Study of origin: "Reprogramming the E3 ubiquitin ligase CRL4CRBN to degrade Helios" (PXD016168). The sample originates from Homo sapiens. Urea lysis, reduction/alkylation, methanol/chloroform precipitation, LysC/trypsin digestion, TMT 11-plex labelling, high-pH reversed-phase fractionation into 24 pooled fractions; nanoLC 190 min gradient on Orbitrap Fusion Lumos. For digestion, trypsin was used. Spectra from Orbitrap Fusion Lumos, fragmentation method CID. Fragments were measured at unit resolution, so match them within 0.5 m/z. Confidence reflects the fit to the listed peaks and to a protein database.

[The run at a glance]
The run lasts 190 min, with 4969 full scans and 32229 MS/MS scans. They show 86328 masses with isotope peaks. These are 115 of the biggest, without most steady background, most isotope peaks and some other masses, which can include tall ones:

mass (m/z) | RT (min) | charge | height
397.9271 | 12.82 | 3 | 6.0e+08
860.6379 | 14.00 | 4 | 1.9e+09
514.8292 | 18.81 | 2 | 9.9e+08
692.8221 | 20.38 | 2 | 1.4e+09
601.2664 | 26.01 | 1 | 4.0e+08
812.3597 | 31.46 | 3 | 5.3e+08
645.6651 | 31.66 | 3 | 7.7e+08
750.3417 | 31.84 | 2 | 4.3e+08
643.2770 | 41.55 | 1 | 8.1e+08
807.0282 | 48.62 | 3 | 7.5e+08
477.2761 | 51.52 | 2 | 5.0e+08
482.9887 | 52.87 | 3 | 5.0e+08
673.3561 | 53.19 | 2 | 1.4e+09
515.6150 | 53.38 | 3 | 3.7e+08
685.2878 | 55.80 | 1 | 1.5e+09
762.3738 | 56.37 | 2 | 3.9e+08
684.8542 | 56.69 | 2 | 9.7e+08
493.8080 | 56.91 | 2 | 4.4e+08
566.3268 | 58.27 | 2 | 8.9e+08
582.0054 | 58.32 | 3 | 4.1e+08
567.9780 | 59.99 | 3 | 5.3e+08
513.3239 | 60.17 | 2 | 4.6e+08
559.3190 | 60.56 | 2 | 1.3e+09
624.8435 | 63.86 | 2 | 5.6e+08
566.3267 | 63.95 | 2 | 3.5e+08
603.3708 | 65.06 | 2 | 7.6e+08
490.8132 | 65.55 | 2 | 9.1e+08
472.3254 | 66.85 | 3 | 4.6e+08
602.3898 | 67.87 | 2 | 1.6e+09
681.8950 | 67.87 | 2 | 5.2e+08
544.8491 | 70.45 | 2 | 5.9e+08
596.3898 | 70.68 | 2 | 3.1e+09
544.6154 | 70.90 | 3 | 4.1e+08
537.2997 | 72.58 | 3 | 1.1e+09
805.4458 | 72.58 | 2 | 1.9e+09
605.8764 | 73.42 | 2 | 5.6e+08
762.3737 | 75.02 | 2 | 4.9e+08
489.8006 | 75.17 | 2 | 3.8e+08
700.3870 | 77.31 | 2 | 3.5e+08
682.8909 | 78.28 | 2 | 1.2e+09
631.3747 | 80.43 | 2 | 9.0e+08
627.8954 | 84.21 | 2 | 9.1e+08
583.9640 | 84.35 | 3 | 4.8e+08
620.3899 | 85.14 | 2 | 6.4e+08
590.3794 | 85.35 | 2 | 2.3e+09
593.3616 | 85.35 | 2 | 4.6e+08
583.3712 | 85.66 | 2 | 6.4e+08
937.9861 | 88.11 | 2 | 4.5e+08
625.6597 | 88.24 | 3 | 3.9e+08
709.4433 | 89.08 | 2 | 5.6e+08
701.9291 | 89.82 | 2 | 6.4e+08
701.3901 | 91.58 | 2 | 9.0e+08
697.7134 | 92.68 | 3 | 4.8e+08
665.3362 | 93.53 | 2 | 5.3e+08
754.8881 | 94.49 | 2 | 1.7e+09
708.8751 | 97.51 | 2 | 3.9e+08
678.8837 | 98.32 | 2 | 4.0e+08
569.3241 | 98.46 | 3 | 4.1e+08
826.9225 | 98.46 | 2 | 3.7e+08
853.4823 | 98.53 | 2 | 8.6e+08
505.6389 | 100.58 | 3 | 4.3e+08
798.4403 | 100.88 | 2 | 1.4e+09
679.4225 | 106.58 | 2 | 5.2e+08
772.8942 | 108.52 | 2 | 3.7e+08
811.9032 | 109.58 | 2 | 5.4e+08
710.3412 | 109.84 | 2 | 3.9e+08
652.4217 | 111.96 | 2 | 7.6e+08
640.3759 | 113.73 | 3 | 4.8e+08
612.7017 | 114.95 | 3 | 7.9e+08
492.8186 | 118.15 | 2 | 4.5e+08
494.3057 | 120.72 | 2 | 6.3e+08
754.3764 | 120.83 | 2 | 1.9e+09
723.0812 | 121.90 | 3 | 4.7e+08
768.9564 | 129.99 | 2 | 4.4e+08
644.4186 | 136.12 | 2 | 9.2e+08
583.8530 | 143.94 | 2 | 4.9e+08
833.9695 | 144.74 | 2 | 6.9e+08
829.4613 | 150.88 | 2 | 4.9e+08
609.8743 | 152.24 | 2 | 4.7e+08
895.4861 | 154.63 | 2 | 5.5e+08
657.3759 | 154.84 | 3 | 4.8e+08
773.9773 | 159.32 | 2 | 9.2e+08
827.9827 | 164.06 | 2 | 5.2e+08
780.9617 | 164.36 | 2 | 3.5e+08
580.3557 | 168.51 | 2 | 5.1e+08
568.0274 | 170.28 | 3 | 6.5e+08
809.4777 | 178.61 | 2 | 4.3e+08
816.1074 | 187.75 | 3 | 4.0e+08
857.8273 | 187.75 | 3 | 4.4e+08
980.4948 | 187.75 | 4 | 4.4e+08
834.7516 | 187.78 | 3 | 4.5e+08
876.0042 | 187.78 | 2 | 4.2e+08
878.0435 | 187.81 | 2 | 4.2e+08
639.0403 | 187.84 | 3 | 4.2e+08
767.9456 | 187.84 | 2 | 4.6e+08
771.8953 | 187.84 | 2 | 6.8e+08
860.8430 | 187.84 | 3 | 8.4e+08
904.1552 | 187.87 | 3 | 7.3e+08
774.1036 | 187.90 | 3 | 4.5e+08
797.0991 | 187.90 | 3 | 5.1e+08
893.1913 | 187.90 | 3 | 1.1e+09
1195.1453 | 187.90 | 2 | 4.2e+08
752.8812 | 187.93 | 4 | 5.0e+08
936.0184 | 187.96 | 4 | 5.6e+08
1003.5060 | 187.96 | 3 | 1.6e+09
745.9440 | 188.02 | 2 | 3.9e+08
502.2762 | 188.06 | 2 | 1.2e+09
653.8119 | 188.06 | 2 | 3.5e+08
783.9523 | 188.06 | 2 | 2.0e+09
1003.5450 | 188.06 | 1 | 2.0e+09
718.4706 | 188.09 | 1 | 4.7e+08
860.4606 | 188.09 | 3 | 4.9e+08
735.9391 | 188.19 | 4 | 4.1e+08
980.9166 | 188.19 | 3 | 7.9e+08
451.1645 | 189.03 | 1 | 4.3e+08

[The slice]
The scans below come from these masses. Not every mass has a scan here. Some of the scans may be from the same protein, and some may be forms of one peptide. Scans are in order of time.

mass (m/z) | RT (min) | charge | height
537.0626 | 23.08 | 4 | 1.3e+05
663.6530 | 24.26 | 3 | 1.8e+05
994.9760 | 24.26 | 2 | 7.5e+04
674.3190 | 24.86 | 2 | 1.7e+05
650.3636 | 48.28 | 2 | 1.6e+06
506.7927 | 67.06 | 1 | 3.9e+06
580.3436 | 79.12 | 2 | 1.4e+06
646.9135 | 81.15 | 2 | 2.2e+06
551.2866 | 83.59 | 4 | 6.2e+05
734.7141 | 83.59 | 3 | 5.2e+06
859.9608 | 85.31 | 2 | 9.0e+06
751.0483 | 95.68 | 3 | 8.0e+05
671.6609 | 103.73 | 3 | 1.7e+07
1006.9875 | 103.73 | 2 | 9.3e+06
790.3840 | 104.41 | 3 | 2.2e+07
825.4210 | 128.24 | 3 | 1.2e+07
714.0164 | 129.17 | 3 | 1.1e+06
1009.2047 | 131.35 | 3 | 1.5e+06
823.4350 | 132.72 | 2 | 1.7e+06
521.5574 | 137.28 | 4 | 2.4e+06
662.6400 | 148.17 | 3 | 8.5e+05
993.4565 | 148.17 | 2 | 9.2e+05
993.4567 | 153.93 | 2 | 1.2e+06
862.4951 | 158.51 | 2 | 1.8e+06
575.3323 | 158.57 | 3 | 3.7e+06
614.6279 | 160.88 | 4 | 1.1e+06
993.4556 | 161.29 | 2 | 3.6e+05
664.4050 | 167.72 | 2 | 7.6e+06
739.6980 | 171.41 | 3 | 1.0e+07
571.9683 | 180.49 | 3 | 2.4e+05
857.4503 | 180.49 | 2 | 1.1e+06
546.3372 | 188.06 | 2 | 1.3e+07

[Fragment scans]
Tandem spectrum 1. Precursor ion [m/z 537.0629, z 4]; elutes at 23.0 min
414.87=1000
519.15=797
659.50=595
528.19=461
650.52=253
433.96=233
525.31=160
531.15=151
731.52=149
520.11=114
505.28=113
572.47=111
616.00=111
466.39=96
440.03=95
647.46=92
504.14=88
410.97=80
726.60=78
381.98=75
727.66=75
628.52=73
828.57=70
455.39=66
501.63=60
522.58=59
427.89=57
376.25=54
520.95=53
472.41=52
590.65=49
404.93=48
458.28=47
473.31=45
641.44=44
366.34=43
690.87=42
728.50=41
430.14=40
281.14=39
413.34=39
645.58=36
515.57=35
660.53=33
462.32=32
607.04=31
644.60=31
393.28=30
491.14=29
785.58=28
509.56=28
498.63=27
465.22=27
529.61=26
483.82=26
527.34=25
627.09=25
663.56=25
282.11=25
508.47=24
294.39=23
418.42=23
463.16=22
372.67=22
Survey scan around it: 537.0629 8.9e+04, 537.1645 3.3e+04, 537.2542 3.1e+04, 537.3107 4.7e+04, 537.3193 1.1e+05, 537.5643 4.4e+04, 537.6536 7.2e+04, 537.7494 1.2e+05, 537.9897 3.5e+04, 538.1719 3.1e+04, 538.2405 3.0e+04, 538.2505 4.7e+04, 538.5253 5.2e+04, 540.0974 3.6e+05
Peak identities: 505.28 is y(2)+, 731.52 is y(4)+, 828.57 is y(5)+, 414.87 is y(5)++, 647.46 is y(10)++, 504.14 is b(6)++, 572.47 is b(7)++, 616.00 is b(8)++, 659.50 is b(9)++, 440.03 is b(9)+++, 650.52 is b(9)-H2O++
Possible sequences:
  [+229.1629]-K[+229.1629]PAPGPHSSPPEEK[+229.1629]	confident, 99%
Source protein: Paired amphipathic helix protein Sin3b (SIN3B, O75182)

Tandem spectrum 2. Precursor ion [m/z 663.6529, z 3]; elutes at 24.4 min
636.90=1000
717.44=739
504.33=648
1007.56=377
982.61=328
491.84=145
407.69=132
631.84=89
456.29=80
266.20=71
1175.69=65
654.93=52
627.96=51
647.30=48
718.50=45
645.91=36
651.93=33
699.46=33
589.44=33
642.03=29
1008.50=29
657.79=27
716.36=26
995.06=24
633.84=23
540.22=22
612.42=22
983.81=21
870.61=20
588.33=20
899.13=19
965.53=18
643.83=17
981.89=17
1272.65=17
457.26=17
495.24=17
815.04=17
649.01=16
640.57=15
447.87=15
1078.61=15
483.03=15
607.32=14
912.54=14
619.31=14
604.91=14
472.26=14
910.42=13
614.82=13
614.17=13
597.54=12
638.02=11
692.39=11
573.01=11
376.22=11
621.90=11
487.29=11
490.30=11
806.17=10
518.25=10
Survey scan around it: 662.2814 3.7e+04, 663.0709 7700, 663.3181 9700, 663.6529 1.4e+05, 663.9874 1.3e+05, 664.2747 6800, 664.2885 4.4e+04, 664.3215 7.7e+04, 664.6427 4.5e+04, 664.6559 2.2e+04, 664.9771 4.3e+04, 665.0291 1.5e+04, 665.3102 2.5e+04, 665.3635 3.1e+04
Peak identities: 1007.56 is y(9)+, 504.33 is y(9)++, 1078.61 is y(10)+, 1175.69 is y(11)+, 1272.65 is y(12)+, 636.90 is y(12)++, 589.44 is b(3)+, 717.44 is b(4)+, 407.69 is b(5)++, 982.61 is b(7)+, 491.84 is b(7)++, 612.42 is b(10)++, 627.96 is y(12)-H2O++, 699.46 is b(4)-H2O+, 657.79 is p-H2O+++, 718.50 is b(4)+ 13C, 983.81 is b(7)+ 13C, 1008.50 is y(9)+ 13C
Possible sequences:
  [+229.1629]-ETEQPPAPGSM[+15.9949]EESVR	confident, 99%
Source protein: Carbohydrate sulfotransferase 12 (CHST12, Q9NRB3)

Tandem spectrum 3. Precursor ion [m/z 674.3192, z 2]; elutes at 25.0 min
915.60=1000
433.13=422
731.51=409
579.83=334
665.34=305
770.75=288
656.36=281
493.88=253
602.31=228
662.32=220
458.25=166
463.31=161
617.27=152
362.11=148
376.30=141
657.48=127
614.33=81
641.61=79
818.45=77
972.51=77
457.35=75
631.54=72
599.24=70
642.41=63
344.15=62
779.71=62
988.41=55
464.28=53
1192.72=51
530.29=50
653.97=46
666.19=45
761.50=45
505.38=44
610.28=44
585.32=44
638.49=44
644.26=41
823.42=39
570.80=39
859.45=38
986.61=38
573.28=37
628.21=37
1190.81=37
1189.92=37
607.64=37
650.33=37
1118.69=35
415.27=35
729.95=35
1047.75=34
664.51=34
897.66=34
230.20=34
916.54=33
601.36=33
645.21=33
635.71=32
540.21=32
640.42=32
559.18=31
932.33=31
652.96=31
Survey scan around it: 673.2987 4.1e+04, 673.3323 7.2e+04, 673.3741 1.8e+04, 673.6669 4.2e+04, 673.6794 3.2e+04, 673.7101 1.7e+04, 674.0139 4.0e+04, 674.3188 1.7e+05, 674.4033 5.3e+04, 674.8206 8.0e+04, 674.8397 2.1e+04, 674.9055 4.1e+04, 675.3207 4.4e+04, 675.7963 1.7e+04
Peak identities: 376.30 is y(1)+, 505.38 is y(2)+, 731.51 is y(4)+, 818.45 is y(5)+, 915.60 is y(6)+, 458.25 is y(6)++, 986.61 is y(7)+, 493.88 is y(7)++, 579.83 is y(9)++, 362.11 is b(3)+, 433.13 is b(4)+, 530.29 is b(5)+, 617.27 is b(6)+, 972.51 is b(9)+, 344.15 is b(3)-H2O+, 415.27 is b(4)-H2O+, 599.24 is b(6)-H2O+, 665.34 is p-H2O++, 916.54 is y(6)+ 13C
Possible sequences:
  [+42.0106]-M[+15.9949]GDAPSPEEK[+229.1629]	confident, 99%
Source protein: Tyrosine--tRNA ligase, cytoplasmic (YARS1, P54577)

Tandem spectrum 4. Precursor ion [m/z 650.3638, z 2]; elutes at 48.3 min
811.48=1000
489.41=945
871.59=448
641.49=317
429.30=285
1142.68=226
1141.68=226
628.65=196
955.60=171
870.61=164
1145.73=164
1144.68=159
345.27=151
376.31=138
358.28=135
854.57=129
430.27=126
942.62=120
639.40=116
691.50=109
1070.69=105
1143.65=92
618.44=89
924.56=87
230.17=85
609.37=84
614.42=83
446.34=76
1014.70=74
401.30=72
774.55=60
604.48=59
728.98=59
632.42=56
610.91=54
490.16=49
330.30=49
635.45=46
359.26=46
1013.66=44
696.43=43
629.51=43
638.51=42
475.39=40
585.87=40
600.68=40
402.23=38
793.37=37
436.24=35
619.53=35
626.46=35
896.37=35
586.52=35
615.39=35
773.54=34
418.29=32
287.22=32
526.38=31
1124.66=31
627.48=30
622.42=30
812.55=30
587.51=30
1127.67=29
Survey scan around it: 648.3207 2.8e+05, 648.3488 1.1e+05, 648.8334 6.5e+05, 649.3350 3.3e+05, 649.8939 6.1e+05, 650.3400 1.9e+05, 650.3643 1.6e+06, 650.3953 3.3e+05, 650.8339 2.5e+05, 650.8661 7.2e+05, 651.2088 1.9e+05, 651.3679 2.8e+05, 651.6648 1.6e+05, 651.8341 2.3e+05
Peak identities: 376.31 is y(1)+, 489.41 is y(2)+, 604.48 is y(3)+, 691.50 is y(4)+, 854.57 is y(5)+, 955.60 is y(6)+, 345.27 is b(1)+, 446.34 is b(2)+, 609.37 is b(3)+, 696.43 is b(4)+, 811.48 is b(5)+, 924.56 is b(6)+, 358.28 is y(1)-H2O+, 586.52 is y(3)-H2O+, 429.30 is b(2)-NH3+, 793.37 is b(5)-H2O+, 418.29 is a(2)+, 641.49 is p-H2O++, 812.55 is b(5)+ 13C
Possible sequences:
  [+229.1629]-DTYSDLK[+229.1629]	confident, 99%
Source protein: Protein artemis (DCLRE1C, Q96SD1)

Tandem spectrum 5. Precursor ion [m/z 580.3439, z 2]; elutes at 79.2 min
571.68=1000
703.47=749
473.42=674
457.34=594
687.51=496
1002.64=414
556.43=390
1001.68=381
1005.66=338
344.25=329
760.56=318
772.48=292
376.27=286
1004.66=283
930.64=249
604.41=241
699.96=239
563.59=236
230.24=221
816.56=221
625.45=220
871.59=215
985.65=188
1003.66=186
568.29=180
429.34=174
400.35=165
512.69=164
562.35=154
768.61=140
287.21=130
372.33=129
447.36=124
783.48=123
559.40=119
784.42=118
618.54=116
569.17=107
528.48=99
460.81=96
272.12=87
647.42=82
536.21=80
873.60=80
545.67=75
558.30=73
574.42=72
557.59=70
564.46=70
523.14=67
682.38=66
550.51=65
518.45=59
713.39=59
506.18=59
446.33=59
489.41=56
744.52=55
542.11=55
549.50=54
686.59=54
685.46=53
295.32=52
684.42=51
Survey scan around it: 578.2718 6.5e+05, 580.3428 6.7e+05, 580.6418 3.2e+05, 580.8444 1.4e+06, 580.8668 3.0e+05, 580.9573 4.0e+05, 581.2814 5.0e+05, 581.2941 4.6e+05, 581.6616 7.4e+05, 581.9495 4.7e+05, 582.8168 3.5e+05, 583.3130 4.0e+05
Peak identities: 703.47 is y(6)+, 816.56 is y(7)+, 344.25 is b(1)+, 457.34 is b(2)+, 625.45 is b(4)+, 772.48 is b(5)+, 871.59 is b(6)+, 985.65 is b(7)+, 272.12 is y(2)-NH3+, 685.46 is y(6)-H2O+, 429.34 is a(2)+, 744.52 is a(5)+, 571.68 is p-H2O++
Possible sequences:
  [+229.1629]-NLPAFVNR	confident, 99%
Source protein: TELO2-interacting protein 2 (TTI2, Q6NXR4)

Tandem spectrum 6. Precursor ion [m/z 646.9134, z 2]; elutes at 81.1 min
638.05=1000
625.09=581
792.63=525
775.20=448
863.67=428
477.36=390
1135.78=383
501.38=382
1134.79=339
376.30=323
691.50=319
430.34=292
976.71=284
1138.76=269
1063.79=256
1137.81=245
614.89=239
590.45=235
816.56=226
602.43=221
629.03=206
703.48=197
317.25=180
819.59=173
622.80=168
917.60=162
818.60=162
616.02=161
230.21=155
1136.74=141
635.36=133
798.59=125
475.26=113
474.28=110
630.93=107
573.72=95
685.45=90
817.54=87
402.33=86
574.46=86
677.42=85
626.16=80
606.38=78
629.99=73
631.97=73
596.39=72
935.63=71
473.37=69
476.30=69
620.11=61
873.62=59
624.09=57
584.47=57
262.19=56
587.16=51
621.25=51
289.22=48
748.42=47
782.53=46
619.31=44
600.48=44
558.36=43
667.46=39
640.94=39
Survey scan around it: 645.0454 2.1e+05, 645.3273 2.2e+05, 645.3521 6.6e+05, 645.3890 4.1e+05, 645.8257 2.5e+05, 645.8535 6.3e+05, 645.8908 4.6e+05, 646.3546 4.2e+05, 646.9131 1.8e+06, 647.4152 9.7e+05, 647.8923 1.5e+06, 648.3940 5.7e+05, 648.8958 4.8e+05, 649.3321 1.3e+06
Peak identities: 376.30 is y(1)+, 477.36 is y(2)+, 590.45 is y(3)+, 691.50 is y(4)+, 792.63 is y(5)+, 863.67 is y(6)+, 976.71 is y(7)+, 317.25 is b(1)+, 430.34 is b(2)+, 501.38 is b(3)+, 602.43 is b(4)+, 703.48 is b(5)+, 816.56 is b(6)+, 917.60 is b(7)+, 584.47 is b(4)-H2O+, 685.45 is b(5)-H2O+, 798.59 is b(6)-H2O+, 289.22 is a(1)+, 402.33 is a(2)+, 473.37 is a(3)+, 574.46 is a(4)+, 638.05 is p-H2O++, 817.54 is b(6)+ 13C
Possible sequences:
  [+229.1629]-SLATTLTK[+229.1629]	confident, 99%
Source protein: Coatomer subunit beta (COPB1, P53618)

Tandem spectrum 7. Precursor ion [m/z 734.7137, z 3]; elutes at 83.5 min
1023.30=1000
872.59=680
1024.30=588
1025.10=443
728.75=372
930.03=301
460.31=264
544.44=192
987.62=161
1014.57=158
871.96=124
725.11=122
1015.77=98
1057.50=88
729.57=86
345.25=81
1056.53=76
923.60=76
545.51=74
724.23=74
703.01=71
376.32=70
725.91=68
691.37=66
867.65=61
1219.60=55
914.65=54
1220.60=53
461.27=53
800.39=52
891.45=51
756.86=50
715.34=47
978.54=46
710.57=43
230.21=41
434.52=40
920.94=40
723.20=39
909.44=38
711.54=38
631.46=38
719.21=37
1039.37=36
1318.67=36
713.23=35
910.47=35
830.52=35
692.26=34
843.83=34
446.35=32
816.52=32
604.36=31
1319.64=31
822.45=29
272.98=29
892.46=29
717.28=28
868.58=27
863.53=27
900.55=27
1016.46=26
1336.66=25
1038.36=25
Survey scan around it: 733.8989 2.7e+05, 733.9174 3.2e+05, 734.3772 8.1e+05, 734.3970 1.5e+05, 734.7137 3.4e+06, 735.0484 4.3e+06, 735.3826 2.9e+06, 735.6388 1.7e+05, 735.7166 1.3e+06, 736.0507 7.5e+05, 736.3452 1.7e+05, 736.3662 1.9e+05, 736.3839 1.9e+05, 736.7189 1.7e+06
Peak identities: 376.32 is y(1)+, 544.44 is y(3)+, 631.46 is y(4)+, 871.96 is y(14)++, 345.25 is b(1)+, 460.31 is b(2)+, 604.36 is b(4)+, 691.37 is b(5)+, 822.45 is b(6)+, 909.44 is b(7)+, 1056.53 is b(8)+, 1219.60 is b(9)+, 1318.67 is b(10)+, 710.57 is y(5)-H2O+, 867.65 is y(6)-NH3+, 891.45 is b(7)-H2O+, 728.75 is p-H2O+++, 461.27 is b(2)+ 13C, 545.51 is y(3)+ 13C, 692.26 is b(5)+ 13C, 868.58 is y(6)-NH3+ 13C, 892.46 is b(7)-H2O+ 13C, 1319.64 is b(10)+ 13C
Possible sequences:
  [+229.1629]-DDGSSMSFYVRPSPAK[+229.1629]	confident, 99%
Source protein: Telomeric repeat-binding factor 2-interacting protein 1 (TERF2IP, Q9NYB0)

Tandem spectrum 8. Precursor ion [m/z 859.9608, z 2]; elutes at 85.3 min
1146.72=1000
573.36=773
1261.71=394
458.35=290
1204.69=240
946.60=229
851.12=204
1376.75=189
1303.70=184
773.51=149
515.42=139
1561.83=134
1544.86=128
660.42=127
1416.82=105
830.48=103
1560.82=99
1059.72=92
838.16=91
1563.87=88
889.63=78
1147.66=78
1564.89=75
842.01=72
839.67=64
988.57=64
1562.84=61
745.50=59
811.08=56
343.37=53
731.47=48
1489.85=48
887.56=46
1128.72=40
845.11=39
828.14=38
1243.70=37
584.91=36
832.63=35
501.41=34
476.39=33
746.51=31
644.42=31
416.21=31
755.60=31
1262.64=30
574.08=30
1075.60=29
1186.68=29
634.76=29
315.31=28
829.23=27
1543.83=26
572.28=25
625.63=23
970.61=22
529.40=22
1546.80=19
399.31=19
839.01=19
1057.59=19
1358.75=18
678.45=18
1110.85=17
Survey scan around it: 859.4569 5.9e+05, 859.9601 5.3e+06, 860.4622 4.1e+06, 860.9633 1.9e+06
Peak identities: 416.21 is y(3)+, 515.42 is y(4)+, 644.42 is y(5)+, 731.47 is y(6)+, 832.63 is y(7)+, 889.63 is y(8)+, 946.60 is y(9)+, 1059.72 is y(10)+, 1146.72 is y(11)+, 574.08 is y(11)++, 1261.71 is y(12)+, 1376.75 is y(13)+, 343.37 is b(1)+, 458.35 is b(2)+, 573.36 is b(3)+, 660.42 is b(4)+, 773.51 is b(5)+, 830.48 is b(6)+, 887.56 is b(7)+, 988.57 is b(8)+, 1075.60 is b(9)+, 1204.69 is b(10)+, 1303.70 is b(11)+, 1416.82 is b(12)+, 1544.86 is b(13)+, 399.31 is y(3)-NH3+, 1128.72 is y(11)-H2O+, 1243.70 is y(12)-H2O+, 1358.75 is y(13)-H2O+, 755.60 is b(5)-H2O+, 970.61 is b(8)-H2O+, 1057.59 is b(9)-H2O+, 1186.68 is b(10)-H2O+, 315.31 is a(1)+, 745.50 is a(5)+, 851.12 is p-H2O++, 1147.66 is y(11)+ 13C, 1262.64 is y(12)+ 13C
Possible sequences:
  [+229.1629]-LDDSLGGTSEVIQR	confident, 99%
Source protein: Paired amphipathic helix protein Sin3b (SIN3B, O75182)

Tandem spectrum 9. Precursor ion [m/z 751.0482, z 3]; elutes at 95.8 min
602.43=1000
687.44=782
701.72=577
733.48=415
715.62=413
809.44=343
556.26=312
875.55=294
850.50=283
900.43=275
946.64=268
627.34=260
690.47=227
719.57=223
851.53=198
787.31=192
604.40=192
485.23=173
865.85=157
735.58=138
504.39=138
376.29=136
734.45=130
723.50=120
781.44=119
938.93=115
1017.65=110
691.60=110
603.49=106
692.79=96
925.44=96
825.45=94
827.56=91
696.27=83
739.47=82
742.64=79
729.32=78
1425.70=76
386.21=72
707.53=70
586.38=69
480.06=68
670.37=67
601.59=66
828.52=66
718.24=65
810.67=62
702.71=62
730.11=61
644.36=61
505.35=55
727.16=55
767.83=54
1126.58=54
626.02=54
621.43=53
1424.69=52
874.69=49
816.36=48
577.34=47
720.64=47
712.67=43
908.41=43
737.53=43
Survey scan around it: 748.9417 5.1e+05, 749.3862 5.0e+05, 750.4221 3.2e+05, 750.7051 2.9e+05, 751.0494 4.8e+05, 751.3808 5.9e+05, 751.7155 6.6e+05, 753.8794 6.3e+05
Peak identities: 376.29 is y(1)+, 504.39 is y(2)+, 690.47 is y(4)+, 827.56 is y(5)+, 480.06 is y(6)++, 701.72 is y(10)++, 787.31 is y(12)++, 577.34 is b(3)+, 735.58 is b(5)+, 850.50 is b(6)+, 1424.69 is b(11)+, 781.44 is b(12)++, 874.69 is b(14)++, 938.93 is b(15)++, 586.38 is y(3)-NH3+, 707.53 is a(5)+, 505.35 is y(2)+ 13C, 691.60 is y(4)+ 13C, 851.53 is b(6)+ 13C
Possible sequences:
  [+229.1629]-SLFTGN[+0.9840]GPC[+57.0215]EMHSVQK[+229.1629]	confident, 98%
Source protein: Paired amphipathic helix protein Sin3b (SIN3B, O75182)

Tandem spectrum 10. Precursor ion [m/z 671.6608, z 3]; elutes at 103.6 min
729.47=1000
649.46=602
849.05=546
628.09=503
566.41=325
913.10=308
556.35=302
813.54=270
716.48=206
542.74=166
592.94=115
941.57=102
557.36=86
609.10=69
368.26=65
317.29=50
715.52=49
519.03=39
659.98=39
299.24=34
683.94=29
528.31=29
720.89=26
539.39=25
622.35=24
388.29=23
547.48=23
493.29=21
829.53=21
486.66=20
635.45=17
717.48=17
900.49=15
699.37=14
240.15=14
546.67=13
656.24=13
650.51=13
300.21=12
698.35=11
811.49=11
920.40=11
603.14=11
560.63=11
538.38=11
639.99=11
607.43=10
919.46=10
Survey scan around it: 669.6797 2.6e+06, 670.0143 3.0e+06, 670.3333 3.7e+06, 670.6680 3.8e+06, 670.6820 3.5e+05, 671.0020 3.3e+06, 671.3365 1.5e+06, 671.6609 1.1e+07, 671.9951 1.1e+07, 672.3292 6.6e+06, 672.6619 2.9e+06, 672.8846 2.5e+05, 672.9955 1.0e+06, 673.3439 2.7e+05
Peak identities: 317.29 is y(3)+, 388.29 is y(4)+, 556.35 is y(6)+, 716.48 is y(7)+, 829.53 is y(8)+, 493.29 is b(6)++, 592.94 is b(8)++, 649.46 is b(9)++, 729.47 is b(10)++, 813.54 is b(12)++, 849.05 is b(13)++, 913.10 is b(14)++, 941.57 is b(15)++, 299.24 is y(3)-H2O+, 539.39 is y(6)-NH3+, 717.48 is y(7)+ 13C
Possible sequences:
  [+229.1629]-C[+57.0215]HAC[+57.0215]LNQALC[+57.0215]PAAQGL	confident, 99%
Source protein: Endonuclease III-like protein 1 (NTHL1, P78549)

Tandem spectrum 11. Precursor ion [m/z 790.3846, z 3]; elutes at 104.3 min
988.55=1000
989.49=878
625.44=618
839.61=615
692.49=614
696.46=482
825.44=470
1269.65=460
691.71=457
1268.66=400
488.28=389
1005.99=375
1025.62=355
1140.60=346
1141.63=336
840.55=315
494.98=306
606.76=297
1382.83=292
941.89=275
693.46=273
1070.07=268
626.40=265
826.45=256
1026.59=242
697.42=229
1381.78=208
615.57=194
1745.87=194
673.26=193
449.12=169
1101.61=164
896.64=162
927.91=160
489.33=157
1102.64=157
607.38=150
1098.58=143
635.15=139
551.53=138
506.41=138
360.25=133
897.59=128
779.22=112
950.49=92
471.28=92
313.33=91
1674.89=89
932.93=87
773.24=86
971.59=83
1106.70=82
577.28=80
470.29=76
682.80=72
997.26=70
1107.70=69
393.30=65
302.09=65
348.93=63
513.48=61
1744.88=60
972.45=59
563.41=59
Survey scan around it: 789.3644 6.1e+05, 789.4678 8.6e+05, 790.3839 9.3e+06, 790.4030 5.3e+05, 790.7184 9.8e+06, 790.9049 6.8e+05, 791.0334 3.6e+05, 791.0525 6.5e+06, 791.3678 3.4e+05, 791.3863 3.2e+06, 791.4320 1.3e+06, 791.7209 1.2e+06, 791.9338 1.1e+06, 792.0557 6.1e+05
Peak identities: 360.25 is y(3)+, 488.28 is y(4)+, 625.44 is y(5)+, 313.33 is y(5)++, 696.46 is y(6)+, 348.93 is y(6)++, 825.44 is y(7)+, 988.55 is y(8)+, 494.98 is y(8)++, 1101.61 is y(9)+, 551.53 is y(9)++, 615.57 is y(10)++, 673.26 is y(11)++, 393.30 is b(1)+, 506.41 is b(2)+, 563.41 is b(3)+, 692.49 is b(4)+, 896.64 is b(6)+, 1025.62 is b(7)+, 513.48 is b(7)++, 1140.60 is b(8)+, 1268.66 is b(9)+, 635.15 is b(9)++, 1381.78 is b(10)+, 691.71 is b(10)++, 773.24 is b(11)++, 1744.88 is b(13)+, 941.89 is b(14)++, 470.29 is y(4)-H2O+, 471.28 is y(4)-NH3+, 607.38 is y(5)-H2O+, 971.59 is y(8)-NH3+, 449.12 is y(11)+++ or b(6)++, 839.61 is y(14)++ or b(5)+, 489.33 is y(4)+ 13C, 626.40 is y(5)+ 13C, 693.46 is b(4)+ 13C, 697.42 is y(6)+ 13C, 826.45 is y(7)+ 13C, 972.45 is y(8)-NH3+ 13C, 1026.59 is b(7)+ 13C
Possible sequences:
  [+229.1629]-YLGEFGEDQIYEAHQQGR	confident, 99%
Source protein: Marginal zone B- and B1-cell-specific protein (MZB1, Q8WU39)

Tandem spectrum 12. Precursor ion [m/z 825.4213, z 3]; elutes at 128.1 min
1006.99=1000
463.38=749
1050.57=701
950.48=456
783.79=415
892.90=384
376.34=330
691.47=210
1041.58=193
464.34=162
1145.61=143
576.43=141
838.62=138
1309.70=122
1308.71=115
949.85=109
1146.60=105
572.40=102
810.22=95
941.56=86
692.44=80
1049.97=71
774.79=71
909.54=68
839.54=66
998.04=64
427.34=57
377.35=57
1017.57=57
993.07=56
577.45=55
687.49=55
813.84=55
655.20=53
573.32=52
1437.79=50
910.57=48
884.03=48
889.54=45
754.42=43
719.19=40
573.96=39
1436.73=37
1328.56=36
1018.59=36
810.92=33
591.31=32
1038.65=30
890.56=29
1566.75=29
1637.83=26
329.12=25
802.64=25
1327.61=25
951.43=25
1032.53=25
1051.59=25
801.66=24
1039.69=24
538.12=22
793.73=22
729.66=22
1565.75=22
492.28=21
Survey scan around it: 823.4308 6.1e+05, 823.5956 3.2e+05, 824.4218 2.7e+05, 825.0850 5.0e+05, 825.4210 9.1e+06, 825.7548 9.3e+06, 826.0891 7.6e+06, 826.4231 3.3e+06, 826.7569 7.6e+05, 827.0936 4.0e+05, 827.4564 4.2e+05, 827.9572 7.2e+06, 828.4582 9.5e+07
Peak identities: 376.34 is y(1)+, 463.38 is y(2)+, 576.43 is y(3)+, 691.47 is y(4)+, 838.62 is y(5)+, 909.54 is y(6)+, 1038.65 is y(7)+, 729.66 is y(11)++, 793.73 is y(12)++, 572.40 is b(3)+, 687.49 is b(4)+, 889.54 is b(6)+, 1017.57 is b(7)+, 1145.61 is b(9)+, 1308.71 is b(10)+, 1436.73 is b(11)+, 1565.75 is b(12)+, 783.79 is b(12)++, 892.90 is b(14)++, 949.85 is b(15)++, 810.22 is b(13)-H2O++, 377.35 is y(1)+ 13C, 464.34 is y(2)+ 13C, 577.45 is y(3)+ 13C, 692.44 is y(4)+ 13C, 839.54 is y(5)+ 13C, 890.56 is b(6)+ 13C, 910.57 is y(6)+ 13C, 1018.59 is b(7)+ 13C, 1039.69 is y(7)+ 13C, 1146.60 is b(9)+ 13C
Possible sequences:
  [+229.1629]-QTIDN[+0.9840]SQGAYQEAFDISK[+229.1629]	probable, 85%
  [+229.1629]-QTIDNSQ[+0.9840]GAYQEAFDISK[+229.1629]	unlikely, 5%
The fragments leave the site open.
Source protein: 14-3-3 protein theta (YWHAQ, P27348)

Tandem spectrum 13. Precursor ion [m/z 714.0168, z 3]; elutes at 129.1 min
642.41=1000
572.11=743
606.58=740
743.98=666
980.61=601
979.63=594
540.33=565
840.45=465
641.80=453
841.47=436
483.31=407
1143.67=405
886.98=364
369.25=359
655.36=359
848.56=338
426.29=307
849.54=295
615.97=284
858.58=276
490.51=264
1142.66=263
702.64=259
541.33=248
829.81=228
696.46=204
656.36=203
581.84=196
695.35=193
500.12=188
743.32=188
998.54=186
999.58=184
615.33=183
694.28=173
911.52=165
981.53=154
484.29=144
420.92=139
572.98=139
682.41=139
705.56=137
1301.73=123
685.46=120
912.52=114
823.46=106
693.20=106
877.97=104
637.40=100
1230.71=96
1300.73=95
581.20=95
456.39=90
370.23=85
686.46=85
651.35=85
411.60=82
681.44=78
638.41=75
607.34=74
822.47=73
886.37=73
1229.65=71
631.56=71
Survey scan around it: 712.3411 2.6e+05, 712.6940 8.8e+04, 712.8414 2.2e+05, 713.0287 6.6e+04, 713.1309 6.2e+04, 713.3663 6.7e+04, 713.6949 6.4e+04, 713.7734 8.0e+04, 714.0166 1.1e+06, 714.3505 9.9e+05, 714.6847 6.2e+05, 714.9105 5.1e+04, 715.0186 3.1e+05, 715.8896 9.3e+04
Peak identities: 369.25 is y(3)+, 426.29 is y(4)+, 483.31 is y(5)+, 540.33 is y(6)+, 655.36 is y(7)+, 840.45 is y(9)+, 420.92 is y(9)++, 911.52 is y(10)+, 456.39 is y(10)++, 998.54 is y(11)+, 500.12 is y(11)++, 581.20 is y(12)++, 685.46 is b(5)+, 848.56 is b(6)+, 979.63 is b(7)+, 1142.66 is b(8)+, 1229.65 is b(9)+, 615.33 is b(9)++, 1300.73 is b(10)+, 743.32 is b(12)++, 886.37 is b(16)++, 695.35 is y(8)-NH3+, 822.47 is y(9)-H2O+, 606.58 is b(9)-H2O++, 641.80 is b(10)-H2O++, 370.23 is y(3)+ 13C, 484.29 is y(5)+ 13C, 541.33 is y(6)+ 13C, 656.36 is y(7)+ 13C, 912.52 is y(10)+ 13C
Possible sequences:
  [+229.1629]-LGGLDYMYSAQGN[+0.9840]GGGPPR	probable, 95%
Source protein: N-terminal kinase-like protein (SCYL1, Q96KG9)

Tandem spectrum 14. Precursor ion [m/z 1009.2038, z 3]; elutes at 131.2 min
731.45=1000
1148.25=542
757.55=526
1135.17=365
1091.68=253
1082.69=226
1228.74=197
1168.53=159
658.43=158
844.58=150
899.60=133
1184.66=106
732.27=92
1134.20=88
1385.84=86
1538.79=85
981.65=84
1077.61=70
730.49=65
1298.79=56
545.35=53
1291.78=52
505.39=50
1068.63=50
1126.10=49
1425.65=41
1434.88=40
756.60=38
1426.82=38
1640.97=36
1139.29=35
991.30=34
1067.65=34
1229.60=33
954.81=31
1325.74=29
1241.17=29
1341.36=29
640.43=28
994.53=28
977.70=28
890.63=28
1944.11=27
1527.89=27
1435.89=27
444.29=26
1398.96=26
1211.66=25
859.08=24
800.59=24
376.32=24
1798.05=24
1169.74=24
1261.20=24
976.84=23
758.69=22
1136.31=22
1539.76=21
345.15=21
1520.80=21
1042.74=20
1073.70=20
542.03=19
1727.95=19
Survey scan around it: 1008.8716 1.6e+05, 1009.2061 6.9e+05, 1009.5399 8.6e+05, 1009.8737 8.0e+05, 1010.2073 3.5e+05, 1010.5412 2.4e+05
Peak identities: 376.32 is y(1)+, 505.39 is y(2)+, 731.45 is y(4)+, 844.58 is y(5)+, 981.65 is y(6)+, 1082.69 is y(7)+, 1211.66 is y(8)+, 1298.79 is y(9)+, 1385.84 is y(10)+, 800.59 is y(12)++, 1798.05 is y(14)+, 899.60 is y(14)++, 1135.17 is y(19)++, 1184.66 is y(20)++, 1241.17 is y(21)++, 1291.78 is y(22)++, 1341.36 is y(23)++, 345.15 is b(1)+, 444.29 is b(2)+, 545.35 is b(3)+, 658.43 is b(4)+, 757.55 is b(5)+, 1042.74 is b(8)+, 1228.74 is b(10)+, 1527.89 is b(13)+, 1640.97 is b(14)+, 1727.95 is b(15)+, 1944.11 is b(17)+, 1091.68 is b(19)++, 1148.25 is b(20)++, 1261.20 is b(22)++, 890.63 is y(14)-H2O++, 1077.61 is y(18)-H2O++, 1126.10 is y(19)-H2O++, 640.43 is b(4)-H2O+, 1139.29 is b(20)-H2O++, 732.27 is y(4)+ 13C, 758.69 is b(5)+ 13C, 1229.60 is b(10)+ 13C
Possible sequences:
  [+229.1629]-DVTIVPSTGEPTTLSSETHIPEEK[+229.1629]	confident, 99%
Source protein: Protein artemis (DCLRE1C, Q96SD1)

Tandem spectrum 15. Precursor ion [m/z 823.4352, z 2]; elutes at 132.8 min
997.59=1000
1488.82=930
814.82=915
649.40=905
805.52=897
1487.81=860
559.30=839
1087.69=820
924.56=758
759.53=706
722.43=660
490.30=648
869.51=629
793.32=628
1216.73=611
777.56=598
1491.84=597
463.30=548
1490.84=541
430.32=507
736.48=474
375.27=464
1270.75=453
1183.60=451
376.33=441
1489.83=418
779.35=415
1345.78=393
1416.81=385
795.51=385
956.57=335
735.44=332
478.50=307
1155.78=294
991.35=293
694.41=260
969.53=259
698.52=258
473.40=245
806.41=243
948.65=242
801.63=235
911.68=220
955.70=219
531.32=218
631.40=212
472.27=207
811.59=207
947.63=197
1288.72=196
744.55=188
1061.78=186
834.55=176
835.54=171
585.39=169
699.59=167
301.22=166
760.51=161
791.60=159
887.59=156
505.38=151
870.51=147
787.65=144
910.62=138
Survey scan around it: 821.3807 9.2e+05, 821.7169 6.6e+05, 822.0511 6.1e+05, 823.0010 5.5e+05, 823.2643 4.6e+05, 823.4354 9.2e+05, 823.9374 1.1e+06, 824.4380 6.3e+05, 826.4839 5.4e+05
Peak identities: 463.30 is y(2)+, 649.40 is y(3)+, 777.56 is y(4)+, 924.56 is y(5)+, 1087.69 is y(6)+, 1216.73 is y(7)+, 1345.78 is y(8)+, 301.22 is b(1)+, 430.32 is b(2)+, 559.30 is b(3)+, 722.43 is b(4)+, 869.51 is b(5)+, 997.59 is b(6)+, 1183.60 is b(7)+, 1270.75 is b(8)+, 631.40 is y(3)-H2O+, 531.32 is a(3)+, 694.41 is a(4)+, 969.53 is a(6)+, 814.82 is p-H2O++, 870.51 is b(5)+ 13C
Possible sequences:
  [+229.1629]-AEEYFQWSK[+229.1629]	confident, 99%
Source protein: Protein artemis (DCLRE1C, Q96SD1)

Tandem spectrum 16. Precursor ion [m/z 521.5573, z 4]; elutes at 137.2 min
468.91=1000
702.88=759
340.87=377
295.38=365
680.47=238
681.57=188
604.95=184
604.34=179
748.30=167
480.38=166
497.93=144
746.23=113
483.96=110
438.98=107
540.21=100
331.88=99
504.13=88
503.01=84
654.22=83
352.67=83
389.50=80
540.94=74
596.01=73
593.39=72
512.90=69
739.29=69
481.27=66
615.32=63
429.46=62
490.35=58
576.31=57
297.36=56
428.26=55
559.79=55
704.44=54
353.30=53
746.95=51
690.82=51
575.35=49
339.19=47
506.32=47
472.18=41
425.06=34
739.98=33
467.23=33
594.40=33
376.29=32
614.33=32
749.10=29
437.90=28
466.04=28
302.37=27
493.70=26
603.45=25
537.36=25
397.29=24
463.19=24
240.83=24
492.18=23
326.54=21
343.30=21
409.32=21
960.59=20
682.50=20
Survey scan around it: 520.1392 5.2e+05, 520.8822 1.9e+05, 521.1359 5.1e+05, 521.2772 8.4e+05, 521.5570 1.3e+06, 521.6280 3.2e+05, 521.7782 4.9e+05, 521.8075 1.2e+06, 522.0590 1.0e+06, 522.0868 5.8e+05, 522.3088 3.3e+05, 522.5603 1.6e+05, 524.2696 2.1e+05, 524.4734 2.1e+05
Peak identities: 376.29 is y(1)+, 295.38 is y(3)++, 704.44 is y(4)+, 352.67 is y(4)++, 483.96 is y(6)++, 540.21 is y(7)++, 604.34 is y(8)++, 654.22 is y(9)++, 702.88 is y(10)++, 468.91 is y(10)+++, 746.23 is y(11)++, 497.93 is y(11)+++, 343.30 is b(1)+, 480.38 is b(2)+, 593.39 is b(3)+, 680.47 is b(4)+, 340.87 is b(4)++, 389.50 is b(5)++, 438.98 is b(6)++, 503.01 is b(7)++, 748.30 is b(11)++, 481.27 is b(2)+ 13C, 594.40 is b(3)+ 13C
Possible sequences:
  [+229.1629]-LHLSPVQIFDDGRK[+229.1629]	confident, 99%
Source protein: T-cell surface protein tactile (CD96, P40200)

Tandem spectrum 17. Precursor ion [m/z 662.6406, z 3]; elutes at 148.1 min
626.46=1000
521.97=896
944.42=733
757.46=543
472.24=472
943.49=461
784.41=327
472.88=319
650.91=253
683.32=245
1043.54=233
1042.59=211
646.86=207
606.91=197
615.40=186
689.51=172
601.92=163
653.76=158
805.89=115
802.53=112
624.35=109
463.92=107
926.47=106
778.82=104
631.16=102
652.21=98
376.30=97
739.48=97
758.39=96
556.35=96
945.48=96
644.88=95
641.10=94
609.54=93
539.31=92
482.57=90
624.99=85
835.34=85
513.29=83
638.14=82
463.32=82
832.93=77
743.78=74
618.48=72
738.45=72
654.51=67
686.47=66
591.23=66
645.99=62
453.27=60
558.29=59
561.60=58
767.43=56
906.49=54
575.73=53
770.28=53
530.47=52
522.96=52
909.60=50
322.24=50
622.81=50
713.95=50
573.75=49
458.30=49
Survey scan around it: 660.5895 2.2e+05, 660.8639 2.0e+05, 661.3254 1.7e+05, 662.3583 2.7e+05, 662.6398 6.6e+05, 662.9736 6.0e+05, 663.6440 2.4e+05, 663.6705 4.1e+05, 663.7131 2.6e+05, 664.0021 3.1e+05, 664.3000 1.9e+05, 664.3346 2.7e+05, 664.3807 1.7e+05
Peak identities: 322.24 is y(2)+, 453.27 is y(3)+, 683.32 is y(5)+, 784.41 is y(6)+, 944.42 is y(7)+, 472.88 is y(7)++, 1043.54 is y(8)+, 615.40 is y(9)++, 650.91 is y(10)++, 686.47 is b(4)+, 757.46 is b(5)+, 943.49 is b(6)+, 1042.59 is b(7)+, 521.97 is b(7)++, 601.92 is b(8)++, 832.93 is b(12)++, 906.49 is b(13)++, 739.48 is b(5)-H2O+, 926.47 is b(6)-NH3+, 758.39 is b(5)+ 13C, 945.48 is y(7)+ 13C
Possible sequences:
  [+229.1629]-NINDAWVC[+57.0215]TN[+0.9840]DMFR	probable, 95%
Source protein: Nuclear transport factor 2 (NUTF2, P61970)

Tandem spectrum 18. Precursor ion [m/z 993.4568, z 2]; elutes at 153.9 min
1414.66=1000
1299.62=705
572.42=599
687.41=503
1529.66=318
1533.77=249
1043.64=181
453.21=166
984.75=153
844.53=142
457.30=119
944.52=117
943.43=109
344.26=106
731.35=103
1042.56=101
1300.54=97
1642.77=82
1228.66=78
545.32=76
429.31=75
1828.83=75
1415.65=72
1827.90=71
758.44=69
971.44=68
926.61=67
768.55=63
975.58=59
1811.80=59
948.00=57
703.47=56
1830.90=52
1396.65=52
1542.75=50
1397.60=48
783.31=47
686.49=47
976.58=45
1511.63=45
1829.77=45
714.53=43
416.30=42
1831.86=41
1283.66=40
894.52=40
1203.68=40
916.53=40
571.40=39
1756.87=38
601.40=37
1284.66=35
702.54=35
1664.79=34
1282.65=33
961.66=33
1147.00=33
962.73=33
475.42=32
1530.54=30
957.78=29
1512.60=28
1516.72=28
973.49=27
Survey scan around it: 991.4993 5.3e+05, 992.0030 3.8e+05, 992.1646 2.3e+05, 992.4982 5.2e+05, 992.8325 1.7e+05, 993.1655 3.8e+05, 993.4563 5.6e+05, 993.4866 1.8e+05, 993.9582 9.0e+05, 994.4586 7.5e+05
Peak identities: 453.21 is y(3)+, 783.31 is y(6)+, 943.43 is y(7)+, 1042.56 is y(8)+, 1228.66 is y(9)+, 1299.62 is y(10)+, 1414.66 is y(11)+, 1529.66 is y(12)+, 1642.77 is y(13)+, 344.26 is b(1)+, 457.30 is b(2)+, 572.42 is b(3)+, 687.41 is b(4)+, 758.44 is b(5)+, 944.52 is b(6)+, 1043.64 is b(7)+, 1203.68 is b(8)+, 1533.77 is b(11)+, 1664.79 is b(12)+, 1811.80 is b(13)+, 1282.65 is y(10)-NH3+, 1396.65 is y(11)-H2O+, 1511.63 is y(12)-H2O+, 926.61 is b(6)-H2O+, 1516.72 is b(11)-NH3+, 429.31 is a(2)+, 916.53 is a(6)+, 984.75 is p-H2O++, 1300.54 is y(10)+ 13C, 1415.65 is y(11)+ 13C, 1530.54 is y(12)+ 13C
Possible sequences:
  [+229.1629]-NIN[+0.9840]DAWVC[+57.0215]TNDMFR	confident, 99%
Source protein: Nuclear transport factor 2 (NUTF2, P61970)

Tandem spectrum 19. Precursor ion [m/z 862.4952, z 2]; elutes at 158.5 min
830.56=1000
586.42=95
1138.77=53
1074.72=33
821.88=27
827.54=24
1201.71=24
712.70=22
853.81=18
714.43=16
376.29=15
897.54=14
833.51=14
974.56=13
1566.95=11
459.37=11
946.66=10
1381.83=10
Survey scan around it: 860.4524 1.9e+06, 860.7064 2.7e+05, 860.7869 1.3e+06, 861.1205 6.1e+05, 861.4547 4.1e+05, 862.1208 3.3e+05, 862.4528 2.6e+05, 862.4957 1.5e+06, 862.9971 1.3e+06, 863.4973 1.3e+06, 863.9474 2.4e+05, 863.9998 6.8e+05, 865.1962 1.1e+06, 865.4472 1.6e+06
Peak identities: 376.29 is y(1)+, 897.54 is y(5)+, 1138.77 is y(7)+, 586.42 is b(3)+, 714.43 is b(4)+, 827.54 is b(5)+, 974.56 is b(6)+, 1201.71 is b(8)+
Possible sequences:
  [+229.1629]-LQDQIFNLM[+15.9949]K[+229.1629]	confident, 99%
Source protein: Regulator of G-protein signaling 10 (RGS10, O43665)

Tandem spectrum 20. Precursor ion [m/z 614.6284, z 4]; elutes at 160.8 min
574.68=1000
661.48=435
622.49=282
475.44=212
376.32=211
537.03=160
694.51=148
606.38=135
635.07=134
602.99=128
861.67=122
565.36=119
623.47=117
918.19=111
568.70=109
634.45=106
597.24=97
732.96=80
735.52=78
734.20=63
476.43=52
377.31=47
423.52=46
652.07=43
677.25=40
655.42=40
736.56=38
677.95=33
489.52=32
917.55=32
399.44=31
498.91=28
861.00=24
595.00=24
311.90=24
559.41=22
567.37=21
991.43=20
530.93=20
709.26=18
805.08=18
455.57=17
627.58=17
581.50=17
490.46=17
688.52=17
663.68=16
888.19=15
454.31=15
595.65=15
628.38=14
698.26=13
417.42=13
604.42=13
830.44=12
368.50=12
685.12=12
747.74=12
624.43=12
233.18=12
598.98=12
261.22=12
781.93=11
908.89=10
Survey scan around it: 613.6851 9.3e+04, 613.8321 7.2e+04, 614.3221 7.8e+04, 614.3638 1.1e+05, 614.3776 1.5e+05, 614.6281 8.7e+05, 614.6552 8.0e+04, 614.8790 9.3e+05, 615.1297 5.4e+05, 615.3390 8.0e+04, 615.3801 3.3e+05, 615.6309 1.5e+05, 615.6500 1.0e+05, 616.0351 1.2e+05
Peak identities: 376.32 is y(1)+, 475.44 is y(2)+, 622.49 is y(3)+, 311.90 is y(3)++, 735.52 is y(4)+, 595.00 is y(8)++, 399.44 is b(5)++, 634.45 is b(7)++, 537.03 is b(10)+++, 861.00 is b(11)++, 574.68 is b(11)+++, 917.55 is b(12)++, 991.43 is b(13)++, 661.48 is b(13)+++, 694.51 is b(14)+++, 377.31 is y(1)+ 13C, 476.43 is y(2)+ 13C, 623.47 is y(3)+ 13C, 736.56 is y(4)+ 13C
Possible sequences:
  [+229.1629]-LTHTDLK[+229.1629]PENILFVK[+229.1629]	confident, 99%
Source protein: Dual specificity protein kinase CLK4 (CLK4, Q9HAZ1)

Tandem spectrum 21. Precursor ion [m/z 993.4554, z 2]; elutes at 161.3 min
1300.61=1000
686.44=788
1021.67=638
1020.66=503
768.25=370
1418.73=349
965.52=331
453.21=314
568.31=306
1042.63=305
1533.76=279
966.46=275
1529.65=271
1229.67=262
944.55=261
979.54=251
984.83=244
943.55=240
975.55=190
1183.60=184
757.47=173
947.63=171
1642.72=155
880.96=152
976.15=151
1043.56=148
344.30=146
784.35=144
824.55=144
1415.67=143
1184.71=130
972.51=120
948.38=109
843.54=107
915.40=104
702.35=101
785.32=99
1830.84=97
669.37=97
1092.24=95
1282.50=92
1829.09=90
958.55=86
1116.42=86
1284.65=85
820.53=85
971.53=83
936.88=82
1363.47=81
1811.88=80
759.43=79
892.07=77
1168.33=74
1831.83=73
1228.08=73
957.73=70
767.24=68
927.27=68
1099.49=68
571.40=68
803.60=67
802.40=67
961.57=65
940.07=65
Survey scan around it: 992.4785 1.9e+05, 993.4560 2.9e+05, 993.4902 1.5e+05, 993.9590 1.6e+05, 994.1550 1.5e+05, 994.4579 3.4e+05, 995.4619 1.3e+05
The same precursor as scan 18, but 7 min later. A modification may sit on another residue here, which would move the fragments between the two sites. The peaks in common include scan 18's b(1)+, b(11)+, b(13)+, y(3)+, y(12)+ and y(13)+.
Peak identities: 453.21 is y(3)+, 568.31 is y(4)+, 784.35 is y(6)+, 944.55 is y(7)+, 1229.67 is y(9)+, 1300.61 is y(10)+, 1415.67 is y(11)+, 1529.65 is y(12)+, 1642.72 is y(13)+, 344.30 is b(1)+, 571.40 is b(3)+, 686.44 is b(4)+, 757.47 is b(5)+, 943.55 is b(6)+, 1042.63 is b(7)+, 1418.73 is b(10)+, 1533.76 is b(11)+, 1811.88 is b(13)+, 767.24 is y(6)-NH3+, 927.27 is y(7)-NH3+, 1282.50 is y(10)-H2O+, 669.37 is b(4)-NH3+, 984.83 is p-H2O++
Possible sequences:
  [+229.1629]-NINDAWVC[+57.0215]TN[+0.9840]DMFR	confident, 98%
Source protein: Nuclear transport factor 2 (NUTF2, P61970)

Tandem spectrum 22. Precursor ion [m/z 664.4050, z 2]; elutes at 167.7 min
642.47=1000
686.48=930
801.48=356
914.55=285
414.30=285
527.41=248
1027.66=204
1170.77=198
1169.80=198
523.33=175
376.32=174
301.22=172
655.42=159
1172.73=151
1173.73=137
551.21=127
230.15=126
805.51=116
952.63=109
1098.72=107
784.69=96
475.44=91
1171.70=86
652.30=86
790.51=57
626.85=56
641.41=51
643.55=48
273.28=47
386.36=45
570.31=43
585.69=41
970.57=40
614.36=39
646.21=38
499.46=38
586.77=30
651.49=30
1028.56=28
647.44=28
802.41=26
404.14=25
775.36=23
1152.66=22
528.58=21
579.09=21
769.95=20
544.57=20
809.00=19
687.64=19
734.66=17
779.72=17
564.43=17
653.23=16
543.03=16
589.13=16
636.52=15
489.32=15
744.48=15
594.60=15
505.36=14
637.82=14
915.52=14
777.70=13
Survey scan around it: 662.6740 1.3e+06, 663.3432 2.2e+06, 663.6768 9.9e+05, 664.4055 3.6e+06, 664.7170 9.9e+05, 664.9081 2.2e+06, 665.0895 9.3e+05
Peak identities: 376.32 is y(1)+, 523.33 is y(2)+, 686.48 is y(3)+, 801.48 is y(4)+, 914.55 is y(5)+, 1027.66 is y(6)+, 301.22 is b(1)+, 414.30 is b(2)+, 527.41 is b(3)+, 642.47 is b(4)+, 805.51 is b(5)+, 952.63 is b(6)+, 273.28 is a(1)+, 386.36 is a(2)+, 499.46 is a(3)+, 614.36 is a(4)+, 655.42 is p-H2O++, 528.58 is b(3)+ 13C, 643.55 is b(4)+ 13C, 687.64 is y(3)+ 13C, 802.41 is y(4)+ 13C, 915.52 is y(5)+ 13C, 1028.56 is y(6)+ 13C
Possible sequences:
  [+229.1629]-ALIDYFK[+229.1629]	confident, 99%
Source protein: AF4/FMR2 family member 3 (AFF3, P51826)

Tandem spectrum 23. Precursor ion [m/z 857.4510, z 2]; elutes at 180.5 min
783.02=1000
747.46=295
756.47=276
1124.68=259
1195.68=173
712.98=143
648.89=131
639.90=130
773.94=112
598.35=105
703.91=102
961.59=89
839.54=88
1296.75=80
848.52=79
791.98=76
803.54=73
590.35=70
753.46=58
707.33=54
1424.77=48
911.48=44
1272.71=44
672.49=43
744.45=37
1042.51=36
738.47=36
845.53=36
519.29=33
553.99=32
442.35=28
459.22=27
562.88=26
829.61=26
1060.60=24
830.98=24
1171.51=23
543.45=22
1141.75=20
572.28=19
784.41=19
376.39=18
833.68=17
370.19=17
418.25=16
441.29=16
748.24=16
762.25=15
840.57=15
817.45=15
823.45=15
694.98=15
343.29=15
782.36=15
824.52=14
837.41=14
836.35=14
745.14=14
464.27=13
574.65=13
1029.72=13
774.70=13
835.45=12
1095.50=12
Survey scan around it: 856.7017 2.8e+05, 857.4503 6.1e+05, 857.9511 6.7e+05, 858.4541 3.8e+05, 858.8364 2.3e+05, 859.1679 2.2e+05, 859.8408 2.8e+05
Peak identities: 418.25 is y(4)+, 519.29 is y(5)+, 590.35 is y(6)+, 753.46 is y(7)+, 911.48 is y(9)+, 1042.51 is y(10)+, 1171.51 is y(11)+, 1272.71 is y(12)+, 442.35 is b(2)+, 543.45 is b(3)+, 672.49 is b(4)+, 803.54 is b(5)+, 961.59 is b(7)+, 1124.68 is b(8)+, 1195.68 is b(9)+, 1296.75 is b(10)+, 1424.77 is b(11)+, 848.52 is p-H2O++
Possible sequences:
  [+229.1629]-LVTEMGTYATQSAL	confident, 99%
Source protein: Coatomer subunit beta (COPB1, P53618)

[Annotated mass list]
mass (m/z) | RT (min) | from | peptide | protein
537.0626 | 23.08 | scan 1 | [+229.1629]-K[+229.1629]PAPGPHSSPPEEK[+229.1629] | SIN3B
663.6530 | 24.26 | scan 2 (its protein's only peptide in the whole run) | [+229.1629]-ETEQPPAPGSM[+15.9949]EESVR | CHST12 (rests on one peptide)
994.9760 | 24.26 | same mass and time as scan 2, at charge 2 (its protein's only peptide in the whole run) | [+229.1629]-ETEQPPAPGSM[+15.9949]EESVR | CHST12 (rests on one peptide)
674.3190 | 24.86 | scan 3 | [+42.0106]-M[+15.9949]GDAPSPEEK[+229.1629] | YARS1
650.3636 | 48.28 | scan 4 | [+229.1629]-DTYSDLK[+229.1629] | DCLRE1C
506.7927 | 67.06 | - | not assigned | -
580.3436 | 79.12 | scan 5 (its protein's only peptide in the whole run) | [+229.1629]-NLPAFVNR | TTI2 (rests on one peptide)
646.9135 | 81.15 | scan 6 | [+229.1629]-SLATTLTK[+229.1629] | COPB1
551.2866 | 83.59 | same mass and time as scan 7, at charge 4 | [+229.1629]-DDGSSMSFYVRPSPAK[+229.1629] | TERF2IP
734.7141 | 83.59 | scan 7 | [+229.1629]-DDGSSMSFYVRPSPAK[+229.1629] | TERF2IP
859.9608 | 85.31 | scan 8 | [+229.1629]-LDDSLGGTSEVIQR | SIN3B
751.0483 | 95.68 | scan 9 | [+229.1629]-SLFTGN[+0.9840]GPC[+57.0215]EMHSVQK[+229.1629] | SIN3B
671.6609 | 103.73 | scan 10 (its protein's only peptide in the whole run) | [+229.1629]-C[+57.0215]HAC[+57.0215]LNQALC[+57.0215]PAAQGL | NTHL1 (rests on one peptide)
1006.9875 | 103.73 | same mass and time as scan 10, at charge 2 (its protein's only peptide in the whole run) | [+229.1629]-C[+57.0215]HAC[+57.0215]LNQALC[+57.0215]PAAQGL | NTHL1 (rests on one peptide)
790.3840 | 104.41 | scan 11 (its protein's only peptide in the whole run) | [+229.1629]-YLGEFGEDQIYEAHQQGR | MZB1 (rests on one peptide)
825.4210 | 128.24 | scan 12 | [+229.1629]-QTIDN[+0.9840]SQGAYQEAFDISK[+229.1629] (site uncertain) | YWHAQ
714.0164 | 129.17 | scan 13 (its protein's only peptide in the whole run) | [+229.1629]-LGGLDYMYSAQGN[+0.9840]GGGPPR | SCYL1 (rests on one peptide)
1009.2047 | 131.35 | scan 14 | [+229.1629]-DVTIVPSTGEPTTLSSETHIPEEK[+229.1629] | DCLRE1C
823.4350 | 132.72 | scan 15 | [+229.1629]-AEEYFQWSK[+229.1629] | DCLRE1C
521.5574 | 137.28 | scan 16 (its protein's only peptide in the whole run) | [+229.1629]-LHLSPVQIFDDGRK[+229.1629] | CD96 (rests on one peptide)
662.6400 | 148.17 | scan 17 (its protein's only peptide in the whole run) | [+229.1629]-NINDAWVC[+57.0215]TN[+0.9840]DMFR | NUTF2 (rests on one peptide)
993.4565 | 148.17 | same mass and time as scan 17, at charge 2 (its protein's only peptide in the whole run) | [+229.1629]-NINDAWVC[+57.0215]TN[+0.9840]DMFR | NUTF2 (rests on one peptide)
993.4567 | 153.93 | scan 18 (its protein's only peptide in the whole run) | [+229.1629]-NIN[+0.9840]DAWVC[+57.0215]TNDMFR | NUTF2 (rests on one peptide)
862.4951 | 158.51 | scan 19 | [+229.1629]-LQDQIFNLM[+15.9949]K[+229.1629] | RGS10
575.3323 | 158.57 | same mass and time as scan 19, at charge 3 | [+229.1629]-LQDQIFNLM[+15.9949]K[+229.1629] | RGS10
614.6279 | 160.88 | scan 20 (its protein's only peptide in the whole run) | [+229.1629]-LTHTDLK[+229.1629]PENILFVK[+229.1629] | CLK4 (rests on one peptide)
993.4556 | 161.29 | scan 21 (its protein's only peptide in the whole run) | [+229.1629]-NINDAWVC[+57.0215]TN[+0.9840]DMFR | NUTF2 (rests on one peptide)
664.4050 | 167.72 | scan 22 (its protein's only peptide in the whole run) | [+229.1629]-ALIDYFK[+229.1629] | AFF3 (rests on one peptide)
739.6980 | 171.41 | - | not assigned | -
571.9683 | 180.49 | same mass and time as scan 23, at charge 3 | [+229.1629]-LVTEMGTYATQSAL | COPB1
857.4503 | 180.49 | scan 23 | [+229.1629]-LVTEMGTYATQSAL | COPB1
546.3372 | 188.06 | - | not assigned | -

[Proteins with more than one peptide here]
- Scans 1, 8 and 9: 3 peptides of Paired amphipathic helix protein Sin3b (SIN3B, O75182). These scans cover residues 241-256, 528-541 and 732-745 of its 1162 residues.
- Scans 4, 14 and 15: 3 peptides of Protein artemis (DCLRE1C, Q96SD1). These scans cover residues 261-269, 600-606 and 611-634 of its 692 residues.
- Scans 6 and 23: 2 peptides of Coatomer subunit beta (COPB1, P53618). These scans cover residues 514-527 and 556-563 of its 953 residues.